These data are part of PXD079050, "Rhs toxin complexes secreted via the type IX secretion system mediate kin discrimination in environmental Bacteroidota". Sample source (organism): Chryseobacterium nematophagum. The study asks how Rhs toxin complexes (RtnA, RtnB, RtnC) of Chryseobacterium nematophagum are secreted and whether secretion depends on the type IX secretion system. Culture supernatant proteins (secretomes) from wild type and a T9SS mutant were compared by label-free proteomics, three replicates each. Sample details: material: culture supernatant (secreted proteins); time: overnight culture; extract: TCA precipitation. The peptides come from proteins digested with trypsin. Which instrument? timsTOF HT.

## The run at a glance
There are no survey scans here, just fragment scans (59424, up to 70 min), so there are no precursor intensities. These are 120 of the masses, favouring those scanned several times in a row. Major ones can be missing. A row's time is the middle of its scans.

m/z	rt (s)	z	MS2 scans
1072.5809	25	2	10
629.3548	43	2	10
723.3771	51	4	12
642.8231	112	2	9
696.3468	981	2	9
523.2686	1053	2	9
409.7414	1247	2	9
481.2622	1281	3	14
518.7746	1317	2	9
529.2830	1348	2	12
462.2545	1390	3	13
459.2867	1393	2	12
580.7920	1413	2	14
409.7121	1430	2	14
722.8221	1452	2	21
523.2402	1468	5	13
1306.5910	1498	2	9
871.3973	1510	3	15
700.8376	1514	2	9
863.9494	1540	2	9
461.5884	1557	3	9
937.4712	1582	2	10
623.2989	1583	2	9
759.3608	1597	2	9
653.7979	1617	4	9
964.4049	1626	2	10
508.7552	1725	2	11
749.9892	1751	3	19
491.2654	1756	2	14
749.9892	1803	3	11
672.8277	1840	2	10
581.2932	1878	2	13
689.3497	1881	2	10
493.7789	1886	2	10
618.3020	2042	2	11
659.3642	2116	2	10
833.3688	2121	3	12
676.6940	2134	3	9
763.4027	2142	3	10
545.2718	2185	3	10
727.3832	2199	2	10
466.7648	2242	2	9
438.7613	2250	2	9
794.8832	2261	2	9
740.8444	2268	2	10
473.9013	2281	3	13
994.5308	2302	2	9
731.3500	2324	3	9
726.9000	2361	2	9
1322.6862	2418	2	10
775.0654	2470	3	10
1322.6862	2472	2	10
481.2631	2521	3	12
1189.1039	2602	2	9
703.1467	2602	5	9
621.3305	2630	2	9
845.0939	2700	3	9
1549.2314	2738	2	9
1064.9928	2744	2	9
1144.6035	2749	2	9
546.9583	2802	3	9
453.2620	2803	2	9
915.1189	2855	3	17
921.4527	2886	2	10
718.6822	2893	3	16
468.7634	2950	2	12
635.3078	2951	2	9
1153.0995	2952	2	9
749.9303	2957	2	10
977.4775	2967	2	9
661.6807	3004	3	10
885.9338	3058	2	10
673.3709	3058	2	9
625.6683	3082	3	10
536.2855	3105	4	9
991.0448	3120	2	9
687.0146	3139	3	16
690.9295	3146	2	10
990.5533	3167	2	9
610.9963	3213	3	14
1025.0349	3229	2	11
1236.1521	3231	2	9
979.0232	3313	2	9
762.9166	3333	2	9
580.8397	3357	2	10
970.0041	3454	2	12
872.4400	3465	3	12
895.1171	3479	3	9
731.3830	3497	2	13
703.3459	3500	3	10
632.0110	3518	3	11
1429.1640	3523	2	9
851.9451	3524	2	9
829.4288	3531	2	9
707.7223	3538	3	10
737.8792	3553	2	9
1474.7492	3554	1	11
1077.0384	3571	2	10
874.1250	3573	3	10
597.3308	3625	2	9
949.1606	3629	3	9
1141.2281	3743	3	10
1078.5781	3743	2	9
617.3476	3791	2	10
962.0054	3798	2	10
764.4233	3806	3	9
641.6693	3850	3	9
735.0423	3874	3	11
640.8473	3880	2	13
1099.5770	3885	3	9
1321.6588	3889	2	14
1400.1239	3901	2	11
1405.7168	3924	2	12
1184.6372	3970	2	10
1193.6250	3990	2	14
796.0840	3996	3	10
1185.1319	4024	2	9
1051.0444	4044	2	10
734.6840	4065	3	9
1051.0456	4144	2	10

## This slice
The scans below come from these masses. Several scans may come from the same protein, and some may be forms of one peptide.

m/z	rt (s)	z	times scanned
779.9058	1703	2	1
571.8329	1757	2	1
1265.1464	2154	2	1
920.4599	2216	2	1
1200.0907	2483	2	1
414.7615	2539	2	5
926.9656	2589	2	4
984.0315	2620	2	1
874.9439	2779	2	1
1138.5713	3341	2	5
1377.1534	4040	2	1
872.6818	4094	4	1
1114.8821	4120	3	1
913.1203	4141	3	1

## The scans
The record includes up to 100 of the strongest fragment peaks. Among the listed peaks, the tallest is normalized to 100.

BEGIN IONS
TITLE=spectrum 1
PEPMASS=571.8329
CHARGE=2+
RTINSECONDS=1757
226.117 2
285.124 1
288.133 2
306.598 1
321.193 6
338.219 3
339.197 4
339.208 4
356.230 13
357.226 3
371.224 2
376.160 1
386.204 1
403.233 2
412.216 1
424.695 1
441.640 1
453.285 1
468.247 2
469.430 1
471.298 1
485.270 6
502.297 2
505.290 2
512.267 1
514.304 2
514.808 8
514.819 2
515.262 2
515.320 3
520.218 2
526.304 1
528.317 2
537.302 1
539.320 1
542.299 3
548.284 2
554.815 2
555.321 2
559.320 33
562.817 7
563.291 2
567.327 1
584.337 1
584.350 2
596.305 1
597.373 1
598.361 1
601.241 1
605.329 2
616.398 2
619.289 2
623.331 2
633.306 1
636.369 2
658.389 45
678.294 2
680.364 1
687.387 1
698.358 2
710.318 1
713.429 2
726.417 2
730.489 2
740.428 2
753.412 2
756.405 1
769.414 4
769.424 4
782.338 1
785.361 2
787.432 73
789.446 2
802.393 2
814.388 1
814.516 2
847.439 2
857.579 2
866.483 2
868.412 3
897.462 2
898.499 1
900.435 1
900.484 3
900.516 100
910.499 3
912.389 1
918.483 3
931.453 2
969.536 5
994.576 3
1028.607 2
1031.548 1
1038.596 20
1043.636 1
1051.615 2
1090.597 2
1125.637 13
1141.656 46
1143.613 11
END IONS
Likeliest peptide: NKLEVGVLDR
Conf.: 0.99
Fragment ions: {"b2-NH3": 226.117, "b3-H2O": 338.219, "b3-NH3": 339.208, "b3": 356.230, "y3-NH3": 386.204, "y3": 403.233, "b4-NH3": 468.247, "b4": 485.270, "y4": 502.297, "y9^2": 514.808, "y5-NH3": 542.299, "y5": 559.320, "parent-H2O^2": 562.817, "b5": 584.337, "y6": 658.389, "b7": 740.428, "y7-H2O": 769.424, "y7": 787.432, "y8": 900.516, "y9": 1028.607}

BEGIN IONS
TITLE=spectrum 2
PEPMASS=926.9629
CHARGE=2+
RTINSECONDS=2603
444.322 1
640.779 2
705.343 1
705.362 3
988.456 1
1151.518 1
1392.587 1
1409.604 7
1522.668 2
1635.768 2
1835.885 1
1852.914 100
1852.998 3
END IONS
Likeliest peptide: TLNDMRQEYEQ(deam)LIAK
Conf.: 0.98
Fragment ions: {"y4": 444.322, "b10^2": 640.779, "y11^2": 705.362, "b8": 988.456, "b9": 1151.518, "b11-NH3": 1392.587, "b11": 1409.604, "b12": 1522.668, "b13": 1635.768, "parent": 1852.914}

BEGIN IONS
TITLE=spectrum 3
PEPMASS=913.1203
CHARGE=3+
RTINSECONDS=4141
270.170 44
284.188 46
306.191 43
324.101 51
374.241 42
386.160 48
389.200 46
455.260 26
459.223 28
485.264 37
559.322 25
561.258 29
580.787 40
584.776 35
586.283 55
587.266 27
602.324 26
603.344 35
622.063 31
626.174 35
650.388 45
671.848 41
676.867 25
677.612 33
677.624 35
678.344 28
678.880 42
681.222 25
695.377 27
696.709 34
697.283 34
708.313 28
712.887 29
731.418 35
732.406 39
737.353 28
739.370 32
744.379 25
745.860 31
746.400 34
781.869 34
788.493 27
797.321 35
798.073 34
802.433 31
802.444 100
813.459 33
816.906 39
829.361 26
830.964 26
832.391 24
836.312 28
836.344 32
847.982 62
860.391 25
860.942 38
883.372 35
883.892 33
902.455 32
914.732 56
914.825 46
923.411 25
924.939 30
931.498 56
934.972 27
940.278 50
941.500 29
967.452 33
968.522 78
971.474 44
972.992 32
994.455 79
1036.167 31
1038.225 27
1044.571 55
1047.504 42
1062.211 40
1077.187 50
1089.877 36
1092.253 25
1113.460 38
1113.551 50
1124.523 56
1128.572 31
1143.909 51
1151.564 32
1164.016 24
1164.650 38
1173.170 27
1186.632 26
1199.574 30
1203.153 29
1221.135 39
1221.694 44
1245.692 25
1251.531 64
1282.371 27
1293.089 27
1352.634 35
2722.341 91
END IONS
Likeliest peptide: YC(cam)GQLQMIQEQISNLEAQITDVR
Conf.: 0.90
Fragment ions: {"b2": 324.101, "y5": 603.344, "y6": 731.418, "y7": 802.444, "y8": 931.498, "b8": 994.455, "y9": 1044.571, "b10": 1251.531}

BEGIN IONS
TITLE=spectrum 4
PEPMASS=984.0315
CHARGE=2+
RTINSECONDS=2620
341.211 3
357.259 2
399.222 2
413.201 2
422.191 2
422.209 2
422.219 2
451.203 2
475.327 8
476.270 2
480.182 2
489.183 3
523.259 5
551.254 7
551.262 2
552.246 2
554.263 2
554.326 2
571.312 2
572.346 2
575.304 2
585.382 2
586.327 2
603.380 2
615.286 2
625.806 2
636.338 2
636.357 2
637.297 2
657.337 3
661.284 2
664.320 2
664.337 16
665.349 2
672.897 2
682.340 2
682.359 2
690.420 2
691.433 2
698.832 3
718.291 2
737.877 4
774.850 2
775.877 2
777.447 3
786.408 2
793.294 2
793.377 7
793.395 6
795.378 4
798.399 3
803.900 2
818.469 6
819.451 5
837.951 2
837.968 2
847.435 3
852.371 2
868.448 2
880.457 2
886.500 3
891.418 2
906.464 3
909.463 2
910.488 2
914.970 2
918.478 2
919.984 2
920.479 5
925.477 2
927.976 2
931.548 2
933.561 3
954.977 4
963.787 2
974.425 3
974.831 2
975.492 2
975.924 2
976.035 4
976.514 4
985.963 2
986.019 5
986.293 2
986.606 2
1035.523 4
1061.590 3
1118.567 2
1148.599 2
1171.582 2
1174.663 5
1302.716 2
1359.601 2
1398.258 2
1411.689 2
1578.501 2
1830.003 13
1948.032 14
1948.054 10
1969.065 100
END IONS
Likeliest peptide: HGVQELEIELQ(deam)SQLSKK
Conf.: 0.75
Other contenders: HGVQELEIELQSQLSKK picked at isotope +1, probability 0.20
Either deamidation, or the instrument picked a heavier isotope.
Fragment ions, assuming the first: {"b4": 422.219, "y4": 475.327, "a5": 523.259, "b5": 551.254, "y5-H2O": 585.382, "y5": 603.380, "b6": 664.337, "y6": 690.420, "b13-H2O^2": 737.877, "b7": 793.377, "y7": 819.451, "b8": 906.464, "b9": 1035.523, "y9": 1061.590, "b10": 1148.599, "y10": 1174.663, "y16": 1830.003}

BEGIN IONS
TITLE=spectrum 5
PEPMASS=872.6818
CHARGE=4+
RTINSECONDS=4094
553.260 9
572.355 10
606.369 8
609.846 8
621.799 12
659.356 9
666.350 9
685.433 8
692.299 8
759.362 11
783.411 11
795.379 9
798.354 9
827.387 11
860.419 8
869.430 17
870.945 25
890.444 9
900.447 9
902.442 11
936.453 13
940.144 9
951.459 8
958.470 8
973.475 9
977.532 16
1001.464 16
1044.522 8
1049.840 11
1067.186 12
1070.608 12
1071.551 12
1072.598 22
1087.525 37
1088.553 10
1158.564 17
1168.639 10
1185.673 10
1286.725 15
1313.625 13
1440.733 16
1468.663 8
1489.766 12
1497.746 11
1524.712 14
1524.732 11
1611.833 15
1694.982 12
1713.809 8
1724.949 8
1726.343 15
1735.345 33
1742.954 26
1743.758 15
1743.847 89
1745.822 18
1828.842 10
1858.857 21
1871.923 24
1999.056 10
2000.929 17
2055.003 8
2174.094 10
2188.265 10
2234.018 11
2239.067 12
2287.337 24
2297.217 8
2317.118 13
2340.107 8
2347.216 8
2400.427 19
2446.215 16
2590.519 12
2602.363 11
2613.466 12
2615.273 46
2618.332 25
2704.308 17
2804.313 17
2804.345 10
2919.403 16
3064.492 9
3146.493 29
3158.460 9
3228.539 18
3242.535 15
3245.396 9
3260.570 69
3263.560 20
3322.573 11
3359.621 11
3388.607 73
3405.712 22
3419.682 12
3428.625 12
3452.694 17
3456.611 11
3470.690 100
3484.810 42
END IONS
Likeliest peptide: QVLDNLTMEKSDLEMQ(deam)YETLQEELM(ox)ALKK
Conf.: 0.98
Fragment ions: {"b5-NH3": 553.260, "y5": 606.369, "y10^2": 609.846, "b11-NH3^2": 621.799, "b6-NH3": 666.350, "y14^2": 870.945, "y15^2": 936.453, "y24^3": 973.475, "y8": 977.532, "b9": 1044.522, "y26^3": 1049.840, "y27^3": 1087.525, "y9-NH3": 1088.553, "y19^2": 1158.564, "y13": 1611.833, "b16-H2O": 1858.857, "y15": 1871.923, "y16": 2000.929, "y22": 2704.308, "y27-H2O": 3242.535, "y27": 3260.570, "y28": 3359.621}

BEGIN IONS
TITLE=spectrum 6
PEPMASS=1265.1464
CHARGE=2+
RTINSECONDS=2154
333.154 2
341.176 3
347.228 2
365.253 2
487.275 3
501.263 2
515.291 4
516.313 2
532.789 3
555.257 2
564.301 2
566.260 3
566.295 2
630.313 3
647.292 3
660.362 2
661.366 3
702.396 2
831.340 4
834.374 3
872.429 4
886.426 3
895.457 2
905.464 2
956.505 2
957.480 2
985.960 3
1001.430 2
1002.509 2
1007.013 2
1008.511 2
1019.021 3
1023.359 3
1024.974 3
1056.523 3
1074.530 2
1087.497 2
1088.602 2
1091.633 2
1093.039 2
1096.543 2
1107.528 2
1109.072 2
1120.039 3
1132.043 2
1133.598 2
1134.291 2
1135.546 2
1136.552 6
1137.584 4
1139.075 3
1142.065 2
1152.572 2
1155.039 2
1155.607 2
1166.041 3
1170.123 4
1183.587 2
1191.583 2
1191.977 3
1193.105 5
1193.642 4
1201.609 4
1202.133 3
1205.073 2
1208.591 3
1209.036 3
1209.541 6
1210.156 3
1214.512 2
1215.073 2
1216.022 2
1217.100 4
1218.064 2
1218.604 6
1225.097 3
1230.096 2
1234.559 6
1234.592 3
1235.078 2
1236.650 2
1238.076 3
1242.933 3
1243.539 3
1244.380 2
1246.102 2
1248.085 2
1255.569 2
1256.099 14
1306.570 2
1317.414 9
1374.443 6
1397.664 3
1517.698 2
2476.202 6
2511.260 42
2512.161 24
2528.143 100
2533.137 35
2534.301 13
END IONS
Likeliest peptide: GSLKEDKNFIFNNYAQQNASLK
Conf.: 0.90
Fragment ions: {"y3": 347.228, "b5": 515.291, "b6": 630.313, "y6": 660.362, "y15^2": 886.426, "b18^2": 1056.523, "b20^2": 1135.546, "y10": 1136.552, "b21-NH3^2": 1183.587, "y20^2": 1193.105, "y21^2": 1236.650, "y12": 1397.664}

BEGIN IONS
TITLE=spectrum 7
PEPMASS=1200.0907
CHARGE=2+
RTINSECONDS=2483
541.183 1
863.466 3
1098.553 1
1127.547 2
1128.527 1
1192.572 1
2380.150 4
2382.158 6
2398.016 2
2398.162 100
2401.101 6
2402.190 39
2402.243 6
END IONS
Likeliest peptide: none found

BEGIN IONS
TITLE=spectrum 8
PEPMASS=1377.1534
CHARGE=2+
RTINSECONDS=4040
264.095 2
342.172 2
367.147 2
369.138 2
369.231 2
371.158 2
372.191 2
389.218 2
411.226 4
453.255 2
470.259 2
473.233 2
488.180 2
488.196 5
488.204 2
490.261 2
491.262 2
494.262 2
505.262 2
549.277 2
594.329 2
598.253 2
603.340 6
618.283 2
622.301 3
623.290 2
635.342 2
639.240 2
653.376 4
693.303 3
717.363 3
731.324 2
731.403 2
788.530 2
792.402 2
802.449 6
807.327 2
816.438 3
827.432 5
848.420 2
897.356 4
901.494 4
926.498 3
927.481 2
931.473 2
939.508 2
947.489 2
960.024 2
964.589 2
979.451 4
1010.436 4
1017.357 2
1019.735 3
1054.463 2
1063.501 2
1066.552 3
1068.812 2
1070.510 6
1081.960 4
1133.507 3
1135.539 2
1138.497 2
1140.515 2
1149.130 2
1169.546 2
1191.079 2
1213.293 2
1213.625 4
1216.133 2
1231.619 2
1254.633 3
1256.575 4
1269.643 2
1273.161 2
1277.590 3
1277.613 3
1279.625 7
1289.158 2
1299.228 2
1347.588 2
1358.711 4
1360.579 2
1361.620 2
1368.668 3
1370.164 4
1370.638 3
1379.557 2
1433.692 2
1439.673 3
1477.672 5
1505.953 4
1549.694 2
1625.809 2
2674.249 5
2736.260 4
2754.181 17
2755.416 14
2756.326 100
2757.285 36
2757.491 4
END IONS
Compared with scan 3, the neutral mass is about 15.95 Da heavier. Shared peaks include scan 3's y5, y6 and y7.
Likeliest peptide: YC(cam)GQLQM(ox)IQEQISNLEAQITDVR
Conf.: 0.90
Fragment ions: {"y3-NH3": 372.191, "y3": 389.218, "y4-NH3": 473.233, "y4": 490.261, "y5": 603.340, "y6": 731.403, "y7": 802.449, "b7": 897.356, "y8": 931.473, "b8": 1010.436, "y18^2": 1066.552, "b9": 1138.497, "y12": 1358.711, "parent-NH3^2": 1368.668}

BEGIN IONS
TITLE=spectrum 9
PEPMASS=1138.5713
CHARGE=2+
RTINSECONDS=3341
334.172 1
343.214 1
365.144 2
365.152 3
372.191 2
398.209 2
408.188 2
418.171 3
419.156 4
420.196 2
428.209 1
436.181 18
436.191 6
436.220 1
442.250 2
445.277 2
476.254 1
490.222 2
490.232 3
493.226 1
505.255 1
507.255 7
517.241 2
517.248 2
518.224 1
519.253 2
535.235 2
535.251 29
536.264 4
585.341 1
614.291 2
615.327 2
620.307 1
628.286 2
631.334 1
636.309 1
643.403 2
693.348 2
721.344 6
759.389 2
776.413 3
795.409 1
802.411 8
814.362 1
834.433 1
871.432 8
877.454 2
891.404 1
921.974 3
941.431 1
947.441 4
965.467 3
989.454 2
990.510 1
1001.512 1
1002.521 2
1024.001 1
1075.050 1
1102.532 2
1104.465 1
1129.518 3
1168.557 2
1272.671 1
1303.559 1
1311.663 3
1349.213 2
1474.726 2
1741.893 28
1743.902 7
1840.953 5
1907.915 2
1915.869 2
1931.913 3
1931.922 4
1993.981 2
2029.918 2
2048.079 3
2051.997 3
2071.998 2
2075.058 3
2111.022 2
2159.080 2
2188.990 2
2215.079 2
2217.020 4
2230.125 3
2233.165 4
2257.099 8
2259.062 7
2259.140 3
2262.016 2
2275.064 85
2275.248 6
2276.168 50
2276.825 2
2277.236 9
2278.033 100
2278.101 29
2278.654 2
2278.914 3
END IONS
Likeliest peptide: SNYAVPGLYFYDNEVVNIAK
Conf.: 0.90
Fragment ions: {"b3": 365.144, "a4": 408.188, "b4-H2O": 418.171, "b4-NH3": 419.156, "b4": 436.181, "y4": 445.277, "a5": 507.255, "b5-H2O": 517.241, "b5-NH3": 518.224, "b5": 535.251, "b6-H2O": 614.291, "y6": 643.403, "b8": 802.411, "y15^2": 871.432, "b9": 965.467, "y9": 1001.512, "y11": 1311.663, "y12": 1474.726, "y15": 1741.893, "y16": 1840.953, "y18": 2075.058}

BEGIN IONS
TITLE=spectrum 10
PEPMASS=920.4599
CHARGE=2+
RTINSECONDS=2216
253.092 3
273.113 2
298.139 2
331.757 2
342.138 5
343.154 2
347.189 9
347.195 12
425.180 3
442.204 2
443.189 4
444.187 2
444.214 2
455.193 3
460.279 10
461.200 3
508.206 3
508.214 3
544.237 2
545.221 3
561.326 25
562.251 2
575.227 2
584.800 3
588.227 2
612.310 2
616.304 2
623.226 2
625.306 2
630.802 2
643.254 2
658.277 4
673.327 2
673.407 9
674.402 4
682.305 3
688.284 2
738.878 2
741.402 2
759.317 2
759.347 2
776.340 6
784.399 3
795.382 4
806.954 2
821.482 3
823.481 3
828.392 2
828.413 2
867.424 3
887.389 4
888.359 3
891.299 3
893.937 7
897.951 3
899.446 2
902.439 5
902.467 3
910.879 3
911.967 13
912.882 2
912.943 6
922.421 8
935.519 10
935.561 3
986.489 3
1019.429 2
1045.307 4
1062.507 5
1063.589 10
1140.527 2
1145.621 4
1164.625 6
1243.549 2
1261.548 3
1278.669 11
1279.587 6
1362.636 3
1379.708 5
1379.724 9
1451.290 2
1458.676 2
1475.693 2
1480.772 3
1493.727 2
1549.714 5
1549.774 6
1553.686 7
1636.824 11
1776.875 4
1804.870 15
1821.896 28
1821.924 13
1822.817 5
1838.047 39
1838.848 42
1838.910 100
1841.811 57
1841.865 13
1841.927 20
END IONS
Likeliest peptide: ANSSTTNTQNFITIAEK
Conf.: 0.99
Fragment ions: {"b4-H2O": 342.138, "y3": 347.195, "b5-H2O": 443.189, "y4": 460.279, "b5": 461.200, "b6-H2O": 544.237, "b6-NH3": 545.221, "y5": 561.326, "b6": 562.251, "b7-H2O": 658.277, "y6": 674.402, "b8-H2O": 759.317, "y14^2": 784.399, "y7": 821.482, "b9-H2O": 887.389, "b9-NH3": 888.359, "y8": 935.519, "b10": 1019.429, "y9": 1063.589, "y10": 1164.625, "y11": 1278.669, "b12": 1279.587, "b13-H2O": 1362.636, "y12": 1379.724, "b14-H2O": 1475.693, "y13": 1480.772, "b14": 1493.727, "y14-H2O": 1549.774, "y15-H2O": 1636.824}

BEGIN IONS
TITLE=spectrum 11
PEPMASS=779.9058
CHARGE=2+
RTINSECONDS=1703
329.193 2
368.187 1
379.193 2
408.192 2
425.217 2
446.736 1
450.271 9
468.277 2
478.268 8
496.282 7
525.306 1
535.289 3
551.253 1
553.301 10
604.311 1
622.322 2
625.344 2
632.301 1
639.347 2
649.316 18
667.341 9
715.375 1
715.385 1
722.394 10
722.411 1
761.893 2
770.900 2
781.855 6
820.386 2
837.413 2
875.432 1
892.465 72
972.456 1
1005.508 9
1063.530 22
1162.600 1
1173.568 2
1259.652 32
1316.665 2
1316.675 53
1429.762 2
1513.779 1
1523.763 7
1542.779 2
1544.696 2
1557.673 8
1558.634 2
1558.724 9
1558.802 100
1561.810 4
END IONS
Likeliest peptide: unknown

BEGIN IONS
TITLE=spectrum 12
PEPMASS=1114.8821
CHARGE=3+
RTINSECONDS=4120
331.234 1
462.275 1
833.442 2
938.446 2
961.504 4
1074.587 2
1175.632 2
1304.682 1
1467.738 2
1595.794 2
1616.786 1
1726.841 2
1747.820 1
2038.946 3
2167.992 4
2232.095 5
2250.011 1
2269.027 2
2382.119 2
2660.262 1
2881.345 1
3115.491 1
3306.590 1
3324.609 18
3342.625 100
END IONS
Likeliest peptide: QVLDNLTMEKSDLEMQYETLQEELMALK
Conf.: 0.90
Fragment ions: {"y3": 331.234, "y4": 462.275, "y7": 833.442, "b16^2": 938.446, "y8": 961.504, "y9": 1074.587, "y10": 1175.632, "y11": 1304.682, "y12": 1467.738, "y13": 1595.794, "b14": 1616.786, "y14": 1726.841, "b15": 1747.820, "b17": 2038.946, "b18": 2167.992, "b19": 2269.027, "b20": 2382.119, "y22": 2660.262, "b24": 2881.345, "y26": 3115.491, "parent": 3342.625}

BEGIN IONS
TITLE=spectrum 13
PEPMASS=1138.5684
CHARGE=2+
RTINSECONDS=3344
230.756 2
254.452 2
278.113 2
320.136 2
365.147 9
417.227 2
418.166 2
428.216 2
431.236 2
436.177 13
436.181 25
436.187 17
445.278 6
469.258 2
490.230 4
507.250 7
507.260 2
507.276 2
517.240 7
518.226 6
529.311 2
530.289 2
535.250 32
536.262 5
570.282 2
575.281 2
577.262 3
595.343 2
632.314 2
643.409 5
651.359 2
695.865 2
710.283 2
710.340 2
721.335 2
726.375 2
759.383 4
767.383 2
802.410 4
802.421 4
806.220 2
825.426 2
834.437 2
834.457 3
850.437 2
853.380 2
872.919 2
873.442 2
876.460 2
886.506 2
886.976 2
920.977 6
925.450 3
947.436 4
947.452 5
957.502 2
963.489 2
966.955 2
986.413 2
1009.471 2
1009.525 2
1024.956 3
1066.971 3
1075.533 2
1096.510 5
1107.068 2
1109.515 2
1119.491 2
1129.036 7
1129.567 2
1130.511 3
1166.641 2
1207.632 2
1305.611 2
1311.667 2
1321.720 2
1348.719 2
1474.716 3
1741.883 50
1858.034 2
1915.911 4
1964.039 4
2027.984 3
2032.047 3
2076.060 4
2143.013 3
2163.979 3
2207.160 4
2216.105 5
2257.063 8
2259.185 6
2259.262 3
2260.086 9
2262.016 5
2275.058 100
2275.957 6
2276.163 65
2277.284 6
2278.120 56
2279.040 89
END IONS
Same precursor as scan 9 and at about the same time. Shared peaks include that scan's b4, b5, b8, y4, y6, y11, y12 and y15.
Likeliest peptide: SNYAVPGLYFYDNEVVNIAK
Conf.: 0.90
Fragment ions: {"b3": 365.147, "b4-H2O": 418.166, "b4": 436.181, "y4": 445.278, "a5": 507.260, "b5-H2O": 517.240, "b5-NH3": 518.226, "b5": 535.250, "b6": 632.314, "y6": 643.409, "b8": 802.410, "y8": 886.506, "y16^2": 920.977, "b9-H2O": 947.452, "parent-H2O^2": 1129.567, "y11": 1311.667, "y12": 1474.716, "y15": 1741.883}

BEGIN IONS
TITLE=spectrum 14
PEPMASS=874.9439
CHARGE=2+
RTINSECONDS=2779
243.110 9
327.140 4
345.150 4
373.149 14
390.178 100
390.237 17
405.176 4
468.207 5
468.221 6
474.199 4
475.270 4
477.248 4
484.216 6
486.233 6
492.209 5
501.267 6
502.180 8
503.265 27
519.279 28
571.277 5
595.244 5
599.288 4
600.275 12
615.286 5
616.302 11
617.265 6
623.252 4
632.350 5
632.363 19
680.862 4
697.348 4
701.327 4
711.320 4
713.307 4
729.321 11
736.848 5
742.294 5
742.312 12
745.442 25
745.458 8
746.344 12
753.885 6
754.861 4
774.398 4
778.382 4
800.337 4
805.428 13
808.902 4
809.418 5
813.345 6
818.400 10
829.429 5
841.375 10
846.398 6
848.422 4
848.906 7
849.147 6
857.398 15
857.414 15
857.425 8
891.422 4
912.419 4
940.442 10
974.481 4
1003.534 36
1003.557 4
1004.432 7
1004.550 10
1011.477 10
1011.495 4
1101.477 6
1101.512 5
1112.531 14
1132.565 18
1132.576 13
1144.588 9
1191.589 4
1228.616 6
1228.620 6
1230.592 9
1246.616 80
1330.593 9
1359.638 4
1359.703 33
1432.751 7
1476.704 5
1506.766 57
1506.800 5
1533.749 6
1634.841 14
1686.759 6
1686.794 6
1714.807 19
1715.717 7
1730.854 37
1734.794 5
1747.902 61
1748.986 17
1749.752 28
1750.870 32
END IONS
Likeliest peptide: NQFINEEELLETAAK
Conf.: 0.99
Fragment ions: {"b2": 243.110, "b3-NH3": 373.149, "b3": 390.178, "y4": 390.237, "a4": 475.270, "b4-NH3": 486.233, "y5-H2O": 501.267, "internal-NEEE": 502.180, "b4": 503.265, "y5": 519.279, "b5-H2O": 599.288, "b5-NH3": 600.275, "y6": 632.363, "b6-NH3": 729.321, "y7": 745.442, "b6": 746.344, "y13^2": 753.885, "y14-H2O^2": 808.902, "y14-NH3^2": 809.418, "y9": 1003.534, "b8": 1004.432, "y10": 1132.576, "y11-H2O": 1228.616, "b10": 1230.592, "y11": 1246.616, "b11": 1359.638, "y12": 1359.703, "y13": 1506.766, "y14": 1634.841}

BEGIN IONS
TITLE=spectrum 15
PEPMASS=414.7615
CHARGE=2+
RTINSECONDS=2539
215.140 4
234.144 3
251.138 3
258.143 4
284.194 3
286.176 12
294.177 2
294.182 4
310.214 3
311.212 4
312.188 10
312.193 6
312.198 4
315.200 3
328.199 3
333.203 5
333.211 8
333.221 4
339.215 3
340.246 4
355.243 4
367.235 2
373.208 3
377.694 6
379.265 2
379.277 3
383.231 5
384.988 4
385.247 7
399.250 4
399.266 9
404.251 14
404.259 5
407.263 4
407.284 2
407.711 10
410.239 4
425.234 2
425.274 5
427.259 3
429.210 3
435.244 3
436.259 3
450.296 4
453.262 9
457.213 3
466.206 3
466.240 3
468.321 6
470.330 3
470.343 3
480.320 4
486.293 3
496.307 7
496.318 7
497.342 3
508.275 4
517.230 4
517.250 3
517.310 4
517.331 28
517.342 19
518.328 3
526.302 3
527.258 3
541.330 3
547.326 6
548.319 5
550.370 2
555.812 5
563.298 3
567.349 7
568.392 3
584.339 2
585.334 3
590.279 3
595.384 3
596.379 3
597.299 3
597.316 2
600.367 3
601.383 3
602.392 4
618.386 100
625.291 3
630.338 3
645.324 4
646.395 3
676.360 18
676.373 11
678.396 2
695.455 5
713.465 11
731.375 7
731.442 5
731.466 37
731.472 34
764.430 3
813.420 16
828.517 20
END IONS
Likeliest peptide: PLTIAVSK
Conf.: 0.99
Fragment ions: {"y2": 234.144, "internal-AVS": 258.143, "a3": 284.194, "internal-TIA": 286.176, "b3-H2O": 294.182, "b3": 312.193, "y3-H2O": 315.200, "y3": 333.211, "internal-TIAV": 385.247, "y4": 404.251, "b4-H2O": 407.263, "b4": 425.274, "a5": 468.321, "b5": 496.318, "y5": 517.331, "b6": 595.384, "y6-H2O": 600.367, "y6": 618.386, "y7-H2O": 713.465, "y7": 731.466, "parent": 828.517}

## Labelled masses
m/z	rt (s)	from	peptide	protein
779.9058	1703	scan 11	unlabelled	-
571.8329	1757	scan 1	NKLEVGVLDR	rfbA
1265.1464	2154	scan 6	GSLKEDKNFIFNNYAQQNASLK	Uncharacterized protein (A0A3M7LCV8)
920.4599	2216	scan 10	ANSSTTNTQNFITIAEK	Uncharacterized protein (A0A3M7LCV8)
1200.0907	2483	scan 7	unlabelled	-
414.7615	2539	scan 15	PLTIAVSK	rfbA
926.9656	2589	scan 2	TLNDMRQEYEQ(deam)LIAK	KRT9 of Homo sapiens (or a close relative), a contaminant
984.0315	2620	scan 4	HGVQELEIELQ(deam)SQLSKK (uncertain)	KRT9 of Homo sapiens (or a close relative), a contaminant
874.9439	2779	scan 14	NQFINEEELLETAAK	rfbA
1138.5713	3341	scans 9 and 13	SNYAVPGLYFYDNEVVNIAK	rfbA
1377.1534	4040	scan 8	YC(cam)GQLQM(ox)IQEQISNLEAQITDVR	KRT9 of Homo sapiens (or a close relative), a contaminant
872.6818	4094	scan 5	QVLDNLTMEKSDLEMQ(deam)YETLQEELM(ox)ALKK	KRT9 of Homo sapiens (or a close relative), a contaminant
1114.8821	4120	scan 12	QVLDNLTMEKSDLEMQYETLQEELMALK	KRT9 of Homo sapiens (or a close relative), a contaminant
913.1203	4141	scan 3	YC(cam)GQLQMIQEQISNLEAQITDVR	KRT9 of Homo sapiens (or a close relative), a contaminant

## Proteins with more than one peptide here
- Scans 1, 9, 13, 14 and 15: 4 peptides of Glucose-1-phosphate thymidylyltransferase (rfbA, A0A3M7LE89). These scans cover residues 16-23, 165-184, 207-216 and 257-271 of its 287 residues.
- Scans 2, 3, 4, 5, 8 and 12: 5 peptides of Keratin, type I cytoskeletal 9 (KRT9, P35527, Homo sapiens), a common contaminant. These scans cover residues 262-290, 322-336, 375-391 and 405-427 of its 623 residues.
- Scans 6 and 10: 2 peptides of Uncharacterized protein (D1632_00780, A0A3M7LCV8). These scans cover residues 29-45 and 115-136 of its 158 residues.